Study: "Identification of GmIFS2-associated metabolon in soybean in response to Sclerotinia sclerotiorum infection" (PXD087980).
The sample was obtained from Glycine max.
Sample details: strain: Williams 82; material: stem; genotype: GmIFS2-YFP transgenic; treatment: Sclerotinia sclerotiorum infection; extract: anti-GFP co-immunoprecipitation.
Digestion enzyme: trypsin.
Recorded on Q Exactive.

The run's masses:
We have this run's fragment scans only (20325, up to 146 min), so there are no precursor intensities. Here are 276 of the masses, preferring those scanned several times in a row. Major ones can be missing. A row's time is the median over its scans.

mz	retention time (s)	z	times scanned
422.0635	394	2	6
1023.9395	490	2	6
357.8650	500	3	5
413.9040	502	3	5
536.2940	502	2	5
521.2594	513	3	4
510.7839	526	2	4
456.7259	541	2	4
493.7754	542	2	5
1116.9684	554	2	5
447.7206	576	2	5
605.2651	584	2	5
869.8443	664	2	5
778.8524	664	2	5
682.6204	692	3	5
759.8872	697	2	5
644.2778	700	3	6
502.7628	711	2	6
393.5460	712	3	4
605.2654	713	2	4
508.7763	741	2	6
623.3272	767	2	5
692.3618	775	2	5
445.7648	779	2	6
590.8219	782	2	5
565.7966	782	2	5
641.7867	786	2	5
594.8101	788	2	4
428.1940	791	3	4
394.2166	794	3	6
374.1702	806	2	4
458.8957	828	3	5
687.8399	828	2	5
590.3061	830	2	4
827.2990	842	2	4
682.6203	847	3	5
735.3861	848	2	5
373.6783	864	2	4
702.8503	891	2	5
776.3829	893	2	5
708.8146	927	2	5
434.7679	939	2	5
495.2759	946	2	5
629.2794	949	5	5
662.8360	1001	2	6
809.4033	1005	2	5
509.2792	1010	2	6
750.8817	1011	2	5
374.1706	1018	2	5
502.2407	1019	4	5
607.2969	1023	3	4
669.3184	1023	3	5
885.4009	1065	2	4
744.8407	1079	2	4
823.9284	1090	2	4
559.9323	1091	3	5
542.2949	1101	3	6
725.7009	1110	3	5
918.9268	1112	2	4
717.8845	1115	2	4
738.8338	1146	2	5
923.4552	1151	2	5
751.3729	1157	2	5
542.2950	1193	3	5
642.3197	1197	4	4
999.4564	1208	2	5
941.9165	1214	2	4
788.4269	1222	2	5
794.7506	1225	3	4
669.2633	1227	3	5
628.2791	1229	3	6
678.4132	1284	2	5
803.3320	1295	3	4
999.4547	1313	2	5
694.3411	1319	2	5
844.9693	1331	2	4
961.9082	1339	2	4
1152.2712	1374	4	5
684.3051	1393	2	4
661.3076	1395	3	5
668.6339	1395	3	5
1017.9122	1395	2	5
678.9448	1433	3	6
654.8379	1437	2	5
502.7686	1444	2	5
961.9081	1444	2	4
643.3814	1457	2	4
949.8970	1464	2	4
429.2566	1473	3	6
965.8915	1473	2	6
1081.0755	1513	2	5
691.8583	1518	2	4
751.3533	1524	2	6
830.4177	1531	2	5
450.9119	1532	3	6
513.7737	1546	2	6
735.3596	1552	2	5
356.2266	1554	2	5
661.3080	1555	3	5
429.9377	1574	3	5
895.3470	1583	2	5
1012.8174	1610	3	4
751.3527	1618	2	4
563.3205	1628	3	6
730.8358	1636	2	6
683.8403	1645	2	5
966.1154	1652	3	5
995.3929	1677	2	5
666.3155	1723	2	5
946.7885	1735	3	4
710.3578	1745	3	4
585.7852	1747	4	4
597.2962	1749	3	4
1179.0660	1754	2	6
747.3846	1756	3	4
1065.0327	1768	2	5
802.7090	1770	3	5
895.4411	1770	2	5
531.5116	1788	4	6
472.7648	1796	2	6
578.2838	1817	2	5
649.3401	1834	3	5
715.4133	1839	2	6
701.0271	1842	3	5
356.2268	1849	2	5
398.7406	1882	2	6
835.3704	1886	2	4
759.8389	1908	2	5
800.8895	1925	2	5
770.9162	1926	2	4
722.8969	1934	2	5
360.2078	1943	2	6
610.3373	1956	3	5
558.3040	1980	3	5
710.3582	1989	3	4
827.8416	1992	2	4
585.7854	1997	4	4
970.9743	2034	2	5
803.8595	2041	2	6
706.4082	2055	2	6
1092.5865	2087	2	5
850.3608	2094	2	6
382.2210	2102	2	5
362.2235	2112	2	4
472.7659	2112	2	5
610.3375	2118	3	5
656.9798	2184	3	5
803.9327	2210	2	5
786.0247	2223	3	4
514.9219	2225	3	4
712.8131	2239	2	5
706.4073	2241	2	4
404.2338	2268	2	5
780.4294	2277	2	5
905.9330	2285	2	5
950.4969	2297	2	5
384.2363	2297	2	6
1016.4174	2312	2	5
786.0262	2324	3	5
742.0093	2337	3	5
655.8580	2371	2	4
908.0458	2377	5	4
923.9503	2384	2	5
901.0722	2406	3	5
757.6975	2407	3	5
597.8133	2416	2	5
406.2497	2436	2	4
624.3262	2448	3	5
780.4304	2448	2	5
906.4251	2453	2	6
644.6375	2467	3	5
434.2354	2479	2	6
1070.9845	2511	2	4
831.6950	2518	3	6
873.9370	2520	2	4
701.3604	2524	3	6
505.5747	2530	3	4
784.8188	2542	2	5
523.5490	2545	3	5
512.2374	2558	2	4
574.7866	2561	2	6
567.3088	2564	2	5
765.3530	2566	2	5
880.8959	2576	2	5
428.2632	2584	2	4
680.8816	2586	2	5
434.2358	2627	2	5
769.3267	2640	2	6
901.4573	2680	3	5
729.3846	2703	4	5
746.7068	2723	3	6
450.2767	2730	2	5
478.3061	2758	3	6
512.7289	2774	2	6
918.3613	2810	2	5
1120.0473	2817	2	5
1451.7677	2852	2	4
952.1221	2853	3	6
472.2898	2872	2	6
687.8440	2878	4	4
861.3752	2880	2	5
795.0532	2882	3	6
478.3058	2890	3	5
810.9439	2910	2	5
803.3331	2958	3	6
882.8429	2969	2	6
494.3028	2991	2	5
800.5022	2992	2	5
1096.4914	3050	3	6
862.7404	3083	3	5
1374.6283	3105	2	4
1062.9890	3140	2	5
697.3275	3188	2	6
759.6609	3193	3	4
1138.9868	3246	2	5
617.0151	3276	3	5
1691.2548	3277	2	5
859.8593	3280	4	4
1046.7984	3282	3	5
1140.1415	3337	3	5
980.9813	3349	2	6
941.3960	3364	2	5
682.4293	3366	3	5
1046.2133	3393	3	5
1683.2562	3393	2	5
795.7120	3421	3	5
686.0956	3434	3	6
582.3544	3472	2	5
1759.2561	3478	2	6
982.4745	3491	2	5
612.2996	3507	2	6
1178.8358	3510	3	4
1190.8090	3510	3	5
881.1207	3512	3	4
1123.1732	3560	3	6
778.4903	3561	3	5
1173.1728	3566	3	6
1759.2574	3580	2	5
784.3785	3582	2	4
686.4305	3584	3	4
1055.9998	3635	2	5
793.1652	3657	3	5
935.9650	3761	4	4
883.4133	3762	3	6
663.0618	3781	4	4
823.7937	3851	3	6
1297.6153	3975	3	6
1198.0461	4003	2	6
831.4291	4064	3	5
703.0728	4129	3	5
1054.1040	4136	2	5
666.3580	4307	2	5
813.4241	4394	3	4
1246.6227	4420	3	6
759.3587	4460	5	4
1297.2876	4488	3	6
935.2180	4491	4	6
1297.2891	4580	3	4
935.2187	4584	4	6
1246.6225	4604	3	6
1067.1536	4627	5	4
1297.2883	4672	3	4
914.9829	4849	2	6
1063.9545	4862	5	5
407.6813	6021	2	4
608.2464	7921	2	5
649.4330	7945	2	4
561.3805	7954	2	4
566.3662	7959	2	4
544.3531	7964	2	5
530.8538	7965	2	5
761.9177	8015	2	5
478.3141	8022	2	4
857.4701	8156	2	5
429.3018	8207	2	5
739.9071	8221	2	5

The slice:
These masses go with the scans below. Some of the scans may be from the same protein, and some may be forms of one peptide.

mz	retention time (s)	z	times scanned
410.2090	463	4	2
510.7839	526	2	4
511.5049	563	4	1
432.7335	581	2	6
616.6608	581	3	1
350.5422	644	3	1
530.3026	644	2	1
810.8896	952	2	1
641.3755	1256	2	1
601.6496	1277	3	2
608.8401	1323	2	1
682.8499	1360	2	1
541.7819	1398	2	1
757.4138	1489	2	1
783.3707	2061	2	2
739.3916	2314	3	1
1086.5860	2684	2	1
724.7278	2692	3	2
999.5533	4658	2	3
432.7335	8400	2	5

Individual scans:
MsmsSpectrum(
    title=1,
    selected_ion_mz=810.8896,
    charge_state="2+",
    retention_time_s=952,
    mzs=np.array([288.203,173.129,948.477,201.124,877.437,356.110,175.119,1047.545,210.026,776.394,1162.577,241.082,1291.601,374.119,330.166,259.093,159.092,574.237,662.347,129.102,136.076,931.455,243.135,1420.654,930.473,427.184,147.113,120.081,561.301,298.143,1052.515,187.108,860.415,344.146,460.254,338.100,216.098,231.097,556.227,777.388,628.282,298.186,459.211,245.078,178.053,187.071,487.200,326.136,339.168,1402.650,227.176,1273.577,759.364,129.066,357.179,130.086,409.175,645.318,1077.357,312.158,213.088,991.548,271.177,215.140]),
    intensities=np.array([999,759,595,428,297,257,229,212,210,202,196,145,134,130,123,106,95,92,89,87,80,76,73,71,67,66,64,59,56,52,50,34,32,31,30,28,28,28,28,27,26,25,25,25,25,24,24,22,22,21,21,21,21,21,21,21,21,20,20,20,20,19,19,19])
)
Assigned peaks:
y1 +R: 175.119
y2 +I: 288.203
y4 +GD: 460.254
y5 +T: 561.301
y6 +T: 662.347
y7 +N: 776.394
y8 +T: 877.437
y9 +A: 948.477
y10 +V: 1047.545
y11 +D: 1162.577
y12 +E: 1291.601
y13 +E: 1420.654
b2 +SL: 201.124
b3 +E: 330.166
b4 +E: 459.211
b5 +D: 574.237
y2-NH3: 271.177
y6-NH3: 645.318
y7-NH3: 759.364
y8-NH3: 860.415
y9-H2O: 930.473
y9-NH3: 931.455
y13-H2O: 1402.650
b3-H2O: 312.158
b5-H2O: 556.227
a2: 173.129
LE-CO internal: 215.140
TN internal: 216.098
EE-CO internal: 231.097
EE-H2O internal: 241.082
LE internal: 243.135
ED internal: 245.078
EE internal: 259.093
EDV-H2O internal: 326.136
EDV internal: 344.146
EED-H2O internal: 356.110
EED internal: 374.119
Match: SLEEDVATNTTGDIR (0.99)
Protein: Annexin (LOC100794511, I1MIT6)

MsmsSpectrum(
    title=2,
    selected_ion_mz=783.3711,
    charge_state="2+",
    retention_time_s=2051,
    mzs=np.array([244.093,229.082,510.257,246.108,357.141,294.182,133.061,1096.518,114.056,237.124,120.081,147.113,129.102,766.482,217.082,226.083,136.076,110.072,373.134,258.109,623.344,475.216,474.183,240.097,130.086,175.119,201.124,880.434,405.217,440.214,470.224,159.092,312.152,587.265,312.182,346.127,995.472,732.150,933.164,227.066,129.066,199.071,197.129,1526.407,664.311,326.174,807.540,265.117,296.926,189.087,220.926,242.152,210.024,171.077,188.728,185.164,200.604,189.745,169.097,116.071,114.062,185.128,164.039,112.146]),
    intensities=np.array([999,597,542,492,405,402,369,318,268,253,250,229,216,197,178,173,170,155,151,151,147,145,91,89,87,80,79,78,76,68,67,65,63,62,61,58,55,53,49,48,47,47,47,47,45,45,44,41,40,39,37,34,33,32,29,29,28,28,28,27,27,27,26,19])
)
Assigned peaks:
y1 +K: 147.113
y2 +F: 294.182
y4 +SE: 510.257
y5 +I: 623.344
y7 +EQ: 880.434
y8 +D: 995.472
y9 +T: 1096.518
b1 +[Acetyl]-A: 114.056
b2 +D: 229.082
b3 +Q: 357.141
b4 +L: 470.224
y1-H2O: 129.102
y1-NH3: 130.086
y3-H2O: 405.217
TDE internal: 346.127
DEQ internal: 373.134
TDEQ internal: 474.183
imm(F): 120.081
Match: [Acetyl]-ADQLTDEQISEFK (0.99)
Protein: Calmodulin (SCaM-1, Q6LEG8)

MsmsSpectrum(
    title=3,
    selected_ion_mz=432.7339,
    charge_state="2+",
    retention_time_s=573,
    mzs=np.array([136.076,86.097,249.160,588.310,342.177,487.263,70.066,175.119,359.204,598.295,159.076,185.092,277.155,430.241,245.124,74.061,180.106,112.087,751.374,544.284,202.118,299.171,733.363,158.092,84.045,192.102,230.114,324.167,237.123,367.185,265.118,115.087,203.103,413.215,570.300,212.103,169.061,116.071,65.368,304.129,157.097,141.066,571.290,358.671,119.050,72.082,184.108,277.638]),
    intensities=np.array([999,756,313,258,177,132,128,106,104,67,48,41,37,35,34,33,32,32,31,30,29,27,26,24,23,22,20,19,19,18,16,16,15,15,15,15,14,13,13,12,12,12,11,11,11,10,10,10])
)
Assigned peaks:
y1 +R: 175.119
y3 +SP: 359.204
y4 +Q: 487.263
b2 +YT: 265.118
y1-NH3: 158.092
y3-NH3: 342.177
a2: 237.123
SP-CO internal: 157.097
SP internal: 185.092
imm(P): 70.066
imm(T): 74.061
imm(Q-NH3): 84.045
imm(L/I): 86.097
imm(R-NH3): 112.087
imm(Y): 136.076
Match: YTLQSPR (0.60)
Protein: Pentacotripeptide-repeat region of PRORP domain-containing protein (LOC100784365, I1N7X6), if the peptide is right

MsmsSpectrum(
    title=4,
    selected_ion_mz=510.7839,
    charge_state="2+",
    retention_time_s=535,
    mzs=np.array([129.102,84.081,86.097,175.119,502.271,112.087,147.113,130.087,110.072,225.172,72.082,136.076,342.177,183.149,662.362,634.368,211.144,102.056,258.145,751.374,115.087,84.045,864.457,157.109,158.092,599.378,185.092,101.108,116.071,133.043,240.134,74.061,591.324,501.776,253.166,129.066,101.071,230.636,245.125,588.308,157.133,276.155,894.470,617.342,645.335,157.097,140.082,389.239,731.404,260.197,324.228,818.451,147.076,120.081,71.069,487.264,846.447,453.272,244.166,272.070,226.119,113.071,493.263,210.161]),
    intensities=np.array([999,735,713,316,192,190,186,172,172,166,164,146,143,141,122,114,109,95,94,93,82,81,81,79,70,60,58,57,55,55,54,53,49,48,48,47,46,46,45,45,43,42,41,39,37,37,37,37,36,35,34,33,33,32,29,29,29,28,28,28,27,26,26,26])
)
Assigned peaks:
y1 +R: 175.119
y4 +QSP: 487.264
y7 +YTL: 864.457
b5: 662.362
b7 +SP: 846.447
y1-H2O: 157.109
y1-NH3: 158.092
y3-NH3: 342.177
b5-NH3: 645.335
a5: 634.368
a7: 818.451
precursor-H2O++: 501.776
precursor-NH3++: 502.271
imm(T): 74.061
imm(Q-NH3): 84.045
imm(L/I): 86.097
imm(Q): 101.071
imm(R-NH3): 112.087
imm(Y): 136.076
Match: RYTLQSPR (0.55)
Protein: Pentacotripeptide-repeat region of PRORP domain-containing protein (LOC100784365, I1N7X6), if the peptide is right

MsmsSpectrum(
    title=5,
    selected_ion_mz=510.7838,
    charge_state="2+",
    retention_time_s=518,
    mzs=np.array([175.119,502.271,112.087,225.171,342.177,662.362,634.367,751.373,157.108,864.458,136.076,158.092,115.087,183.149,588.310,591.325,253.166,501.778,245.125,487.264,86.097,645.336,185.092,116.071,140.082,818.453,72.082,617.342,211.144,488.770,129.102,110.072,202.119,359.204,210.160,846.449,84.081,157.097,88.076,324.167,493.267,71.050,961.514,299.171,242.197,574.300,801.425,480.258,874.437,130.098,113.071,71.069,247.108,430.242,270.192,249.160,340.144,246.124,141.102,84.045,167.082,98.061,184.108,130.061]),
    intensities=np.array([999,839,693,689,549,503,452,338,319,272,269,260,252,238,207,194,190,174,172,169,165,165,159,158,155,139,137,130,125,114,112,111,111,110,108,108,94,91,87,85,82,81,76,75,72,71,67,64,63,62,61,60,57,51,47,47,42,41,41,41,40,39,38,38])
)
Assigned peaks:
y1 +R: 175.119
y3 +SP: 359.204
y4 +Q: 487.264
y7 +YTL: 864.458
b5: 662.362
b7 +SP: 846.449
y1-H2O: 157.108
y1-NH3: 158.092
y3-NH3: 342.177
b5-NH3: 645.336
a5: 634.367
a7: 818.453
precursor-H2O++: 501.778
precursor-NH3++: 502.271
imm(Q-NH3): 84.045
imm(L/I): 86.097
imm(R-NH3): 112.087
imm(Y): 136.076
Match: RYTLQSPR (0.85); RYTLQPSR (0.05)
Protein: Pentacotripeptide-repeat region of PRORP domain-containing protein (LOC100784365, I1N7X6)

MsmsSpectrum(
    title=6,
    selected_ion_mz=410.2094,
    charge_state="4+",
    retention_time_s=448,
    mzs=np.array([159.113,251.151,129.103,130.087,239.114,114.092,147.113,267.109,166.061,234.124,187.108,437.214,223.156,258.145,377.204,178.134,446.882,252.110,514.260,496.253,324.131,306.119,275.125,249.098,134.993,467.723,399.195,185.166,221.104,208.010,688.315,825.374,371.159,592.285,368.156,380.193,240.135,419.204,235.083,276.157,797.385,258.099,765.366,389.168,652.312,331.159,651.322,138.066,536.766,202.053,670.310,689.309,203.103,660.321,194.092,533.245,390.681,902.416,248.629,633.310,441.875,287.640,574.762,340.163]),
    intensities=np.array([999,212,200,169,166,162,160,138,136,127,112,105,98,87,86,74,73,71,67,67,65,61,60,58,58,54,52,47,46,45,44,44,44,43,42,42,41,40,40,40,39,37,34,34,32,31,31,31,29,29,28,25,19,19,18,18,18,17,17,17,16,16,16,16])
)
Assigned peaks:
y1 +K: 147.113
y2 +E: 276.157
y3++ +P: 187.108
y6 +NYF: 797.385
y6++: 399.195
b3 +ISG: 258.145
b11++: 633.310
y1-H2O: 129.103
y1-NH3: 130.087
y6-NH3++: 390.681
b3-H2O: 240.135
Match: ISGTEQKPNYFPEK (0.40)
Protein: Malectin-like domain-containing protein (LOC100797918, K7K2R7), if the peptide is right

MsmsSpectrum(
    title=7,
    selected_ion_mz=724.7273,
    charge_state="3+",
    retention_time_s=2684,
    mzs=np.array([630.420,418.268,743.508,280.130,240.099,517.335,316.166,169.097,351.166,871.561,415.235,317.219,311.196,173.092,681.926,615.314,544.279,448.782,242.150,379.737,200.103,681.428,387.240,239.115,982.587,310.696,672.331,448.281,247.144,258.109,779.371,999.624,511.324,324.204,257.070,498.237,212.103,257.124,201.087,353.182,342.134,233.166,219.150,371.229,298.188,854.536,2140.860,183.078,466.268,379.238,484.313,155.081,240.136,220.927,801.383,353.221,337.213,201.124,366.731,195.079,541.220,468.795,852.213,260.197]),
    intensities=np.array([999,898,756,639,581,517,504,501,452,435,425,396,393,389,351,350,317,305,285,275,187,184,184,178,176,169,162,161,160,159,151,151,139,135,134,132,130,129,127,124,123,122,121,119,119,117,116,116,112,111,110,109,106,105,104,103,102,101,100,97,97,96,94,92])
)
Assigned peaks:
y2 +IK: 260.197
y3 +G: 317.219
y4 +T: 418.268
y5 +V: 517.335
y6 +L: 630.420
y7 +I: 743.508
y8 +Q: 871.561
y9 +Q: 999.624
b2 +EA: 201.087
b6: 615.314
y4-NH3++: 201.124
y8-NH3: 854.536
y9-NH3: 982.587
b2-H2O: 183.078
b3-H2O: 280.130
b4-H2O: 351.166
b5-H2O: 498.237
a2: 173.092
AP internal: 169.097
AQ internal: 200.103
FV-CO internal: 219.150
EQ-H2O internal: 240.099
APA internal: 240.136
QI internal: 242.150
FV internal: 247.144
QQ internal: 257.124
EQ internal: 258.109
PAF internal: 316.166
LVTG internal: 371.229
PAFV internal: 415.235
PAFVE internal: 544.279
Match: EAPAFVEQETAQQILVTGIK (0.99)
Protein: ATP synthase subunit beta (LOC100797948, A0A0R4J4C8)

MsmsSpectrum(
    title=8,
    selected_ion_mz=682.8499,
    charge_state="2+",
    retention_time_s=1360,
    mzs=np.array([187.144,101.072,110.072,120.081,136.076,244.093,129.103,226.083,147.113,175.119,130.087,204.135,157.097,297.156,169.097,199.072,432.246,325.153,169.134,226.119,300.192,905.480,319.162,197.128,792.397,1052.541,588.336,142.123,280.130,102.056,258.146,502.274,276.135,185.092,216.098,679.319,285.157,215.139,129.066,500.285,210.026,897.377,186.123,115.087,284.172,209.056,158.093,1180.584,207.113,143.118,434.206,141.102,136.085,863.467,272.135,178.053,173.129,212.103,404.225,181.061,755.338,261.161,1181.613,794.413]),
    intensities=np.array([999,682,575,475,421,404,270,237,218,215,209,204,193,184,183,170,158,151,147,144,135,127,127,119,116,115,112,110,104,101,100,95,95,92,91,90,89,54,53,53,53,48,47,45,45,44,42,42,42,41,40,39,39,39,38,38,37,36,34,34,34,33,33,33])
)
Assigned peaks:
y1 +K: 147.113
y2 +G: 204.135
y3 +D: 319.162
y4 +L: 432.246
y6 +GV: 588.336
y8 +FQ: 863.467
b2 +EN: 244.093
y1-H2O: 129.103
y1-NH3: 130.087
y2-H2O: 186.123
b2-H2O: 226.083
b3-H2O: 325.153
a1: 102.056
a2: 216.098
VAS internal: 258.146
NVA internal: 285.157
ASFQ internal: 434.206
imm(Q): 101.072
imm(F): 120.081
Match: ENVASFQGVLDGK at M+1 (0.99)
Protein: ATP synthase subunit beta (LOC100797948, A0A0R4J4C8)

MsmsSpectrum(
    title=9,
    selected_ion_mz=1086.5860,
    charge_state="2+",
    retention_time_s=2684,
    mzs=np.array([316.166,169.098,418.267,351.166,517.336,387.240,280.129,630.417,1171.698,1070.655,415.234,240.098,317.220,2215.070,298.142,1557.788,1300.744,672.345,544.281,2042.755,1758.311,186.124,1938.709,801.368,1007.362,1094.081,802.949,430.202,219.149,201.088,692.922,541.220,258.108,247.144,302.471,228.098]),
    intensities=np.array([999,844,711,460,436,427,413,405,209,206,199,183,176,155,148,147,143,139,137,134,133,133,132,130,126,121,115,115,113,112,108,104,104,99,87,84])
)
Same neutral mass as scan 7, at another charge and at about the same time. Shared peaks include scan 7's b2, y3, y4, y5 and y6.
Assigned peaks:
y3 +GIK: 317.220
y4 +T: 418.267
y5 +V: 517.336
y6 +L: 630.417
y10: 1070.655
y11 +T: 1171.698
y12 +E: 1300.744
b2 +EA: 201.088
b3 +P: 298.142
b3-H2O: 280.129
b4-H2O: 351.166
AP internal: 169.098
FV-CO internal: 219.149
EQ-H2O internal: 240.098
FV internal: 247.144
EQ internal: 258.108
PAF internal: 316.166
PAFV internal: 415.234
PAFVE internal: 544.281
Match: EAPAFVEQETAQQILVTGIK (0.90)
Protein: ATP synthase subunit beta (LOC100797948, A0A0R4J4C8)

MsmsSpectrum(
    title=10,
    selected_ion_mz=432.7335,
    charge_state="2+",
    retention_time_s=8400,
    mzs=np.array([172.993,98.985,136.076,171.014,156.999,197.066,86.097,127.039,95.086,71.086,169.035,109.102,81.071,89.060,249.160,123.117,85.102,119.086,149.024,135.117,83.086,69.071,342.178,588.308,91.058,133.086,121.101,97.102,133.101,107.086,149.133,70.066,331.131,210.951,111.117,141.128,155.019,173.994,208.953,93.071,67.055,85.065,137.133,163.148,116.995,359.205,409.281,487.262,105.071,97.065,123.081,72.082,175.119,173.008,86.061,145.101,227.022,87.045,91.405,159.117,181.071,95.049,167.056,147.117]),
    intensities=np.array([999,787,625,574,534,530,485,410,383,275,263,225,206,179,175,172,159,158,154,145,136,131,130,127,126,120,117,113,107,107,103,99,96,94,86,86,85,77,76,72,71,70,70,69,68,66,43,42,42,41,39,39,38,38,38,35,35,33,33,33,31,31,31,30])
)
Assigned peaks: none made
Match: none found

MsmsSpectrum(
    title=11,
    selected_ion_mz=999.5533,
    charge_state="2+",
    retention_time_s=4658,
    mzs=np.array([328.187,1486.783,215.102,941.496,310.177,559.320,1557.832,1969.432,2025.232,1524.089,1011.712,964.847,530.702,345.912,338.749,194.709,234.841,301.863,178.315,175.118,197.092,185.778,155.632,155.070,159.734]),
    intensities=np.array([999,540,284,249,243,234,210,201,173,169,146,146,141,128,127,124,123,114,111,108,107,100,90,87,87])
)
Assigned peaks:
y1 +R: 175.118
y5: 559.320
y9: 941.496
y14: 1486.783
y15 +A: 1557.832
b2 +[Acetyl]-AT: 215.102
b3 +L: 328.187
b2-H2O: 197.092
b3-H2O: 310.177
Match: [Acetyl]-ATLIAPITFSPGLDAEALR (0.90)
Protein: Annexin (LOC100794511, I1MIT6)

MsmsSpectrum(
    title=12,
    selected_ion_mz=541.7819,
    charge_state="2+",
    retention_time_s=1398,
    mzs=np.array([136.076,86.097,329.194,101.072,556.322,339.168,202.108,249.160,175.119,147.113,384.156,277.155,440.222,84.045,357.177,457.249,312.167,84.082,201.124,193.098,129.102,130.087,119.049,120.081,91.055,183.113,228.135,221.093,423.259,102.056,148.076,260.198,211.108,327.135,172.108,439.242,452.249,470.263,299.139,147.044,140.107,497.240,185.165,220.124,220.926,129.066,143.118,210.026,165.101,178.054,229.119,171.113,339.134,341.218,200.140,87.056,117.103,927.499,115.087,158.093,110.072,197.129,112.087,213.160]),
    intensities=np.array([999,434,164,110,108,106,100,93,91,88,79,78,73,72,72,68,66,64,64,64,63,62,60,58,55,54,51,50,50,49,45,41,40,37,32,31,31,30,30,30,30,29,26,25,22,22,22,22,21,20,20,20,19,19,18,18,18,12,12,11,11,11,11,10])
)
Assigned peaks:
y1 +K: 147.113
y2 +I: 260.198
y3 +Y: 423.259
b2 +YG: 221.093
b3 +Y: 384.156
y1-H2O: 129.102
y1-NH3: 130.087
a2: 193.098
YI-CO internal: 249.160
YI internal: 277.155
YY-CO internal: 299.139
YY internal: 327.135
GYYI internal: 497.240
imm(K-NH3): 84.082
imm(L/I): 86.097
imm(Y): 136.076
Match: YGYYIYIK (0.98)
Protein: PLAT domain-containing protein (LOC100797102, I1K4K1)

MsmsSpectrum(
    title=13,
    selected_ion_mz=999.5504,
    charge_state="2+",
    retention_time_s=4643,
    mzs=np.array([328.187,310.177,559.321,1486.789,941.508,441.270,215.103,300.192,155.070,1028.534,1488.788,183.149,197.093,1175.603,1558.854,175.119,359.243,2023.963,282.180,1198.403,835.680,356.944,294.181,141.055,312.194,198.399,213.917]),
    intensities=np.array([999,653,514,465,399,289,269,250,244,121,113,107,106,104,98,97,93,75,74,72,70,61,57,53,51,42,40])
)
Same precursor as scan 11 and at about the same time. Shared peaks include scan 11's b2, b3, y1, y5, y9 and y14.
Assigned peaks:
y1 +R: 175.119
y3 +AL: 359.243
y5 +AE: 559.321
y9: 941.508
y10 +S: 1028.534
y11 +F: 1175.603
y14 +PIT: 1486.789
b2 +[Acetyl]-AT: 215.103
b3 +L: 328.187
b4 +I: 441.270
b2-H2O: 197.093
b3-H2O: 310.177
a3: 300.192
IAP internal: 282.180
PIT-H2O internal: 294.181
PIT internal: 312.194
Match: [Acetyl]-ATLIAPITFSPGLDAEALR (0.99)
Protein: Annexin (LOC100794511, I1MIT6)

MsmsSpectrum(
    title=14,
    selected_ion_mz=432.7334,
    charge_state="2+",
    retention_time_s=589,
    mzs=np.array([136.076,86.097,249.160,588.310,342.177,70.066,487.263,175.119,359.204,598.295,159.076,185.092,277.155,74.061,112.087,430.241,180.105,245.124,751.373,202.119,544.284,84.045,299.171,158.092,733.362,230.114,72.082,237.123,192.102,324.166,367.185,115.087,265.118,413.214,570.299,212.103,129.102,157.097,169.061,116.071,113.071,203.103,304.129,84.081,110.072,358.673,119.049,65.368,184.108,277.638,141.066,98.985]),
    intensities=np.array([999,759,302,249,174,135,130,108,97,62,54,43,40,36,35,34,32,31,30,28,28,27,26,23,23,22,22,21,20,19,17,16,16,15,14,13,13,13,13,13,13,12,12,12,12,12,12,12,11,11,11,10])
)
Assigned peaks:
y1 +R: 175.119
y3 +SP: 359.204
y4 +Q: 487.263
b2 +YT: 265.118
y1-NH3: 158.092
y3-NH3: 342.177
a2: 237.123
SP-CO internal: 157.097
SP internal: 185.092
imm(P): 70.066
imm(T): 74.061
imm(Q-NH3): 84.045
imm(L/I): 86.097
imm(R-NH3): 112.087
imm(Y): 136.076
Match: YTLQSPR (0.50)
Protein: Pentacotripeptide-repeat region of PRORP domain-containing protein (LOC100784365, I1N7X6), if the peptide is right

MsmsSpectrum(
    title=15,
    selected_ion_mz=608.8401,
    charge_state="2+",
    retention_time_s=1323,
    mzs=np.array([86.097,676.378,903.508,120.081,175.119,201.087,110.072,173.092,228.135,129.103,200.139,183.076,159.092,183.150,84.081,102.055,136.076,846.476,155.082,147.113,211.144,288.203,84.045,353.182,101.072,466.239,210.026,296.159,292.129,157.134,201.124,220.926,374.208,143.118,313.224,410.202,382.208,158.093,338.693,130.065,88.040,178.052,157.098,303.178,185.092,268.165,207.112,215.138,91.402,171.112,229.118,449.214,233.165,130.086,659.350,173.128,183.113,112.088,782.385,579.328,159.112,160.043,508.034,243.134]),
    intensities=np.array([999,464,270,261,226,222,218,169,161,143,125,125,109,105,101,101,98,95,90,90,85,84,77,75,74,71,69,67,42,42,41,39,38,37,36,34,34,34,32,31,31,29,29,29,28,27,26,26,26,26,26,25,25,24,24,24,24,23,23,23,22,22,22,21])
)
Assigned peaks:
y1 +R: 175.119
y2 +Q: 303.178
y3 +Y: 466.239
y4 +L: 579.328
y5 +P: 676.378
y5++: 338.693
y7 +GL: 846.476
y8 +G: 903.508
b2 +EA: 201.087
y1-NH3: 158.093
y3-NH3: 449.214
y5-NH3: 659.350
b2-H2O: 183.076
b3-H2O: 296.159
b4-H2O: 353.182
b5-H2O: 410.202
a1: 102.055
a2: 173.092
LG-CO internal: 143.118
LG internal: 171.112
LP-CO internal: 183.150
LP internal: 211.144
LGG internal: 228.135
GLP internal: 268.165
YQ internal: 292.129
PLY internal: 374.208
imm(E-H2O): 84.045
imm(L/I): 86.097
imm(Q): 101.072
imm(R-NH3): 112.088
imm(Y): 136.076
Match: EALGGLPLYQR (0.99)
Protein: Cytochrome b-c1 complex subunit 7 (LOC100499867, C6SXJ9)

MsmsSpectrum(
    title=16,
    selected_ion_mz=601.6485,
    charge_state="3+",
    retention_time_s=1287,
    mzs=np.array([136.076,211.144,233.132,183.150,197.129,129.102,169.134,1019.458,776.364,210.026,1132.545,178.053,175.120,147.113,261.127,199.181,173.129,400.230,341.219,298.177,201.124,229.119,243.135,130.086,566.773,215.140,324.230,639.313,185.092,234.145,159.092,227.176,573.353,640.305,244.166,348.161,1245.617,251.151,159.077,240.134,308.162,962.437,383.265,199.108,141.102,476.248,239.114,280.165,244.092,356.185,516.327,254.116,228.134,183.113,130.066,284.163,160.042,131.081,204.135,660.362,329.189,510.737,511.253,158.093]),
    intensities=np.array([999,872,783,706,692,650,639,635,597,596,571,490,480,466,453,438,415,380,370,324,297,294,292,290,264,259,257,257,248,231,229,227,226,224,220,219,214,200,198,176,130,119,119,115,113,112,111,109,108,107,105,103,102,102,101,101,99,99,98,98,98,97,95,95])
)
Assigned peaks:
y1 +R: 175.120
y4 +ETA: 476.248
y5 +Y: 639.313
y6 +H: 776.364
y8 +AD: 962.437
y9 +G: 1019.458
y10 +L: 1132.545
y10++: 566.773
y11 +I: 1245.617
b2 +M[Oxidation]L: 261.127
b3 +S: 348.161
y1-NH3: 158.093
b2-CH4SO: 197.129
b3-CH4SO: 284.163
a2: 233.132
GAD internal: 244.092
LSP-H2O internal: 280.165
LSP internal: 298.177
PLI internal: 324.230
imm(Y): 136.076
Match: M[Oxidation]LSPLILGADHYETAR (0.90)
Protein: ATP synthase subunit beta (LOC100797948, A0A0R4J4C8)

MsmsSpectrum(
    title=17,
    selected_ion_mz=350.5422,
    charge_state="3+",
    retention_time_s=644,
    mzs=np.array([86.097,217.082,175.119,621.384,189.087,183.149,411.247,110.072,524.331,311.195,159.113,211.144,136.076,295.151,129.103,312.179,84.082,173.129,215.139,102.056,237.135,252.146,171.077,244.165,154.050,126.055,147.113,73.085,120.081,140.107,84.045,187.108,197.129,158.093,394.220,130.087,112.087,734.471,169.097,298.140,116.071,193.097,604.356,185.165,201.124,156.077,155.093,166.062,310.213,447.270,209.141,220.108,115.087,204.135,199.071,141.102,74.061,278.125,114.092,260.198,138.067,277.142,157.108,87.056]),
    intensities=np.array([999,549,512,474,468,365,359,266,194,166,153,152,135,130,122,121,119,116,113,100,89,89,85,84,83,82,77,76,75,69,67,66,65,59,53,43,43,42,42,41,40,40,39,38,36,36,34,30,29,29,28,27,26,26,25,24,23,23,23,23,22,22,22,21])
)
Assigned peaks:
y1 +R: 175.119
y2 +H: 312.179
y3 +V: 411.247
y4 +I: 524.331
y5 +P: 621.384
y5++: 311.195
y6 +L: 734.471
b2 +VS: 187.108
y1-H2O: 157.108
y1-NH3: 158.093
y2-NH3: 295.151
y3-NH3: 394.220
y5-NH3: 604.356
b2-H2O: 169.097
b3-H2O: 298.140
a2: 159.113
LP-CO internal: 183.149
SE-CO internal: 189.087
SE-H2O internal: 199.071
VH-CO internal: 209.141
LP internal: 211.144
SE internal: 217.082
VH internal: 237.135
PIV internal: 310.213
PIVH internal: 447.270
imm(E-H2O): 84.045
imm(L/I): 86.097
imm(E): 102.056
imm(H): 110.072
imm(R-NH3): 112.087
Match: VSELPIVHR (0.99)

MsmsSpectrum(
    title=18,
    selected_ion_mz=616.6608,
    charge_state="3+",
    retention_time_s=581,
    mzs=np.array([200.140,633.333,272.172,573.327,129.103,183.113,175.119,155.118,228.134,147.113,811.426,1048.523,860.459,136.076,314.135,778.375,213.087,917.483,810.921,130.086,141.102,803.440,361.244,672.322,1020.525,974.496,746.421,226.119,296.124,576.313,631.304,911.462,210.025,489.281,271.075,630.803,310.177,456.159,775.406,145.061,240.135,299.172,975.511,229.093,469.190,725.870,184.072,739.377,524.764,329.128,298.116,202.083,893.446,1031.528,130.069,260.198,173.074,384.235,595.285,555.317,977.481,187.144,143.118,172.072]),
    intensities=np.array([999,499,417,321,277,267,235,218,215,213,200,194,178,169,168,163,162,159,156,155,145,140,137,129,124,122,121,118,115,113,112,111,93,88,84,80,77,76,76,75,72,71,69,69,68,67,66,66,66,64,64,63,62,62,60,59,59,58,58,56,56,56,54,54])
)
Assigned peaks:
y1 +K: 147.113
y2 +L: 260.198
y3 +T: 361.244
y5 +PD: 573.327
y7 +TH: 811.426
y13++: 725.870
y14++ +V: 775.406
y15++ +A: 810.921
b2 +NI: 228.134
b3 +A: 299.172
y1-H2O: 129.103
y1-NH3: 130.086
y5-H2O: 555.317
a2: 200.140
PDT-H2O internal: 296.124
PDT internal: 314.135
AVGR internal: 384.235
Match: NIAVGRPEEATHPDTLK (0.99)
Protein: Tonoplast intrinsic protein (LOC100527509, A0A0R4J629)

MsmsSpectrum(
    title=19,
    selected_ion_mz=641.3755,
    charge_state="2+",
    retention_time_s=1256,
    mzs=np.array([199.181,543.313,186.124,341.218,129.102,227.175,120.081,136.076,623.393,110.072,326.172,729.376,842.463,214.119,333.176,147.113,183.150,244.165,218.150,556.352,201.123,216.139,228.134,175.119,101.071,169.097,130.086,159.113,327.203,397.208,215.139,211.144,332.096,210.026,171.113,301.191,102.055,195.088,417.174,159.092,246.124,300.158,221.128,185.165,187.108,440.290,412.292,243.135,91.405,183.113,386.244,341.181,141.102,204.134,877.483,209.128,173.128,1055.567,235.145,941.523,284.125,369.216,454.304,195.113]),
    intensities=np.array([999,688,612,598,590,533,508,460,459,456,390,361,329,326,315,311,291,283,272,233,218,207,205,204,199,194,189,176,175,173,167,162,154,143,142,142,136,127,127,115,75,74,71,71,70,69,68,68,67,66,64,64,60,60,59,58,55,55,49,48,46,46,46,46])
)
Assigned peaks:
y1 +K: 147.113
y2 +A: 218.150
y3 +D: 333.176
y5 +PI: 543.313
y7 +GE: 729.376
y8 +I: 842.463
y9 +V: 941.523
y10 +N: 1055.567
b2 +II: 227.175
b3 +N: 341.218
b4 +V: 440.290
y1-H2O: 129.102
y1-NH3: 130.086
y2-NH3: 201.123
a2: 199.181
a4: 412.292
GEP internal: 284.125
IGE internal: 300.158
PID internal: 326.172
INV internal: 327.203
IGEP internal: 397.208
imm(E): 102.055
Match: IINVIGEPIDAK (0.99)
Protein: ATP synthase subunit beta (LOC100797948, A0A0R4J4C8)

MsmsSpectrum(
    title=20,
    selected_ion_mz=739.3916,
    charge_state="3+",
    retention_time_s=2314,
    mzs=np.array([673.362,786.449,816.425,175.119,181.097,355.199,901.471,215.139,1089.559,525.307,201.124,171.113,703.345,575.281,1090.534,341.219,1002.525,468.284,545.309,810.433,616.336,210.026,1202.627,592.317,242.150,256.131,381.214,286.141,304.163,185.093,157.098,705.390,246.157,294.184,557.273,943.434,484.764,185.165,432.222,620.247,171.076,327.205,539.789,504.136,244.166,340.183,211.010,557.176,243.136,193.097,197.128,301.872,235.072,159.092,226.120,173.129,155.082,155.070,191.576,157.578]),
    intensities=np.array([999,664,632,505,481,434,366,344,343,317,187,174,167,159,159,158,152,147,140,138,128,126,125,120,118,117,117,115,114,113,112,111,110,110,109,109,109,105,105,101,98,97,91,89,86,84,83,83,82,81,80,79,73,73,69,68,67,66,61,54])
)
Assigned peaks:
y1 +R: 175.119
y2 +E: 304.163
y3 +Q: 432.222
y4 +L: 545.309
y5 +A: 616.336
y6 +G: 673.362
y7 +L: 786.449
y8 +D: 901.471
y9 +T: 1002.525
y10 +S: 1089.559
y11 +L: 1202.627
b5: 468.284
b6 +G: 525.307
b8 +YQ: 816.425
VG internal: 157.098
AV internal: 171.113
LS-CO internal: 173.129
PS internal: 185.093
TL-H2O internal: 197.128
LS internal: 201.124
TL internal: 215.139
QP internal: 226.120
LQ internal: 242.150
PSA internal: 256.131
DLG internal: 286.141
PSAV internal: 355.199
PSAVGY internal: 575.281
Match: IPSAVGYQPTLSTDLGALQER (0.98)
Protein: ATP synthase subunit beta (LOC100797948, A0A0R4J4C8)

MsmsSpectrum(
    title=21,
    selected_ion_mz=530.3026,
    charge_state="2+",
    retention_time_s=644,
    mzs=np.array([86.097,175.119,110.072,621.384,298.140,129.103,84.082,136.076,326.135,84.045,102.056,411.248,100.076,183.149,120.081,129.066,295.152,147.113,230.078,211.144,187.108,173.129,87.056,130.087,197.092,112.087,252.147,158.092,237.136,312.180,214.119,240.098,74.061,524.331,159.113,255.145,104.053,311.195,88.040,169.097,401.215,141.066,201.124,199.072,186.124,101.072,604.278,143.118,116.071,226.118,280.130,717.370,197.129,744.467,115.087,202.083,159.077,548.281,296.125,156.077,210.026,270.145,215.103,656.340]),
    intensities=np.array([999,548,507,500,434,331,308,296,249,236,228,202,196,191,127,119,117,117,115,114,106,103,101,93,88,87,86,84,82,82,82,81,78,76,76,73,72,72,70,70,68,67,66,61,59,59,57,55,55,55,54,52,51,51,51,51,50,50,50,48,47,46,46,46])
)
Assigned peaks: none made
Match: no reliable match

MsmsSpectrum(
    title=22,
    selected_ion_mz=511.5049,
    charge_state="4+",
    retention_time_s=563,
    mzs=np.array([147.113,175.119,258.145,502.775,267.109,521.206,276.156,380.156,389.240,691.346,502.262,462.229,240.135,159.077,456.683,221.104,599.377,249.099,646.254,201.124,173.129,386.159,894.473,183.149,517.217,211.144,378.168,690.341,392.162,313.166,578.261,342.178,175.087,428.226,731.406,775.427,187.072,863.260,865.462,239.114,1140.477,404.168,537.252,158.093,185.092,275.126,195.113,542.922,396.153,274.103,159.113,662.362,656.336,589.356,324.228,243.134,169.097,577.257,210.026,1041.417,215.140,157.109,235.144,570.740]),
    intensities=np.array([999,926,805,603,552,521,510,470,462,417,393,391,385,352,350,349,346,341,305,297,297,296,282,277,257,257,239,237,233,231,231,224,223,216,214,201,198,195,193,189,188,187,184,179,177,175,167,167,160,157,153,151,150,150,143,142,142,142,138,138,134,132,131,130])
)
Assigned peaks:
y1 +K: 147.113
y2 +E: 276.156
y3 +L: 389.240
y5 +SL: 589.356
y7 +GE: 775.427
b3 +[Acetyl]-AEH: 380.156
b4 +H: 517.217
b5 +E: 646.254
b6++ +H: 392.162
b7++ +E: 456.683
b8++ +E: 521.206
b9 +V: 1140.477
b9++: 570.740
y2-H2O: 258.145
GES internal: 274.103
EHH-H2O internal: 386.159
EHE internal: 396.153
EHH internal: 404.168
Match: [Acetyl]-AEHHEHEEVKGESLLEK (0.90)
Protein: Reticulon-like protein (LOC100779587, A0A0R0K5J9)

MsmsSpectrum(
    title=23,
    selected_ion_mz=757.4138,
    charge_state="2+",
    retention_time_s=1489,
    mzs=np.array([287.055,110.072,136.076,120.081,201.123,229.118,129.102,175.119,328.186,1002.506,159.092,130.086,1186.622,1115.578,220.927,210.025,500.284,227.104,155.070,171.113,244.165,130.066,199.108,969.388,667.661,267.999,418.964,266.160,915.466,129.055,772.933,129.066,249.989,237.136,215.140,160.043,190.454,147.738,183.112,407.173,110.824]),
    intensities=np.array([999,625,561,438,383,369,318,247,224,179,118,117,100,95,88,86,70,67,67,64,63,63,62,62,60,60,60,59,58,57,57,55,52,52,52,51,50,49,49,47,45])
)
Assigned peaks:
y1 +R: 175.119
y9: 915.466
y10 +S: 1002.506
y11 +L: 1115.578
y12 +A: 1186.622
b2 +DL: 229.118
b3 +V: 328.186
a2: 201.123
VA internal: 171.113
TI internal: 215.140
imm(H): 110.072
imm(F): 120.081
Match: DLVALSGGHTIGFAR (0.45); DLVALSGGHTLGFAR (0.45)
Protein: Peroxidase (GLYMA_14G201700, I1MBI9)

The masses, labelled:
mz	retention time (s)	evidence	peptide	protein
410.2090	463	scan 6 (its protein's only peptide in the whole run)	ISGTEQKPNYFPEK (only a guess)	Malectin-like domain-containing protein (K7K2R7), if the peptide is right (rests on one peptide)
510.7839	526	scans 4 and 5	RYTLQSPR	Pentacotripeptide-repeat region of PRORP domain-containing protein (I1N7X6)
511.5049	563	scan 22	[Acetyl]-AEHHEHEEVKGESLLEK	Reticulon-like protein (A0A0R0K5J9)
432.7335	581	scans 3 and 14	YTLQSPR (uncertain)	Pentacotripeptide-repeat region of PRORP domain-containing protein (I1N7X6), if the peptide is right
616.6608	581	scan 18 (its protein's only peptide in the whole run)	NIAVGRPEEATHPDTLK	Tonoplast intrinsic protein (A0A0R4J629) (rests on one peptide)
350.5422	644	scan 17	VSELPIVHR	-
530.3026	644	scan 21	unlabelled	-
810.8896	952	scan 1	SLEEDVATNTTGDIR	Annexin (I1MIT6)
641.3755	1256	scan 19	IINVIGEPIDAK	ATP synthase subunit beta (A0A0R4J4C8)
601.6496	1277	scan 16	M[Oxidation]LSPLILGADHYETAR	ATP synthase subunit beta (A0A0R4J4C8)
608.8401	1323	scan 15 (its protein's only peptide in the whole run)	EALGGLPLYQR	Cytochrome b-c1 complex subunit 7 (C6SXJ9) (rests on one peptide)
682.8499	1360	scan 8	ENVASFQGVLDGK at M+1	ATP synthase subunit beta (A0A0R4J4C8)
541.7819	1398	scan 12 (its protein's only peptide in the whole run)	YGYYIYIK	PLAT domain-containing protein (I1K4K1) (rests on one peptide)
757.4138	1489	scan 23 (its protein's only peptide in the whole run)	DLVALSGGHTIGFAR (I or L uncertain)	Peroxidase (I1MBI9) (rests on one peptide)
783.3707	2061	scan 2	[Acetyl]-ADQLTDEQISEFK	SCaM-1
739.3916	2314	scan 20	IPSAVGYQPTLSTDLGALQER	ATP synthase subunit beta (A0A0R4J4C8)
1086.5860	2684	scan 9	EAPAFVEQETAQQILVTGIK	ATP synthase subunit beta (A0A0R4J4C8)
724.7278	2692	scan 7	EAPAFVEQETAQQILVTGIK	ATP synthase subunit beta (A0A0R4J4C8)
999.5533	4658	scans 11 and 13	[Acetyl]-ATLIAPITFSPGLDAEALR	Annexin (I1MIT6)
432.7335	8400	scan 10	unlabelled	-

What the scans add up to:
- Scans 1, 11 and 13: 2 peptides of Annexin (LOC100794511, I1MIT6). These scans cover residues 2-20 and 131-145 of its 314 residues.
- Scans 7, 8, 9, 16, 19 and 20: 5 peptides of ATP synthase subunit beta (LOC100797948, A0A0R4J4C8). These scans cover residues 171-182, 196-215, 354-374, 436-451 and 515-527 of its 559 residues.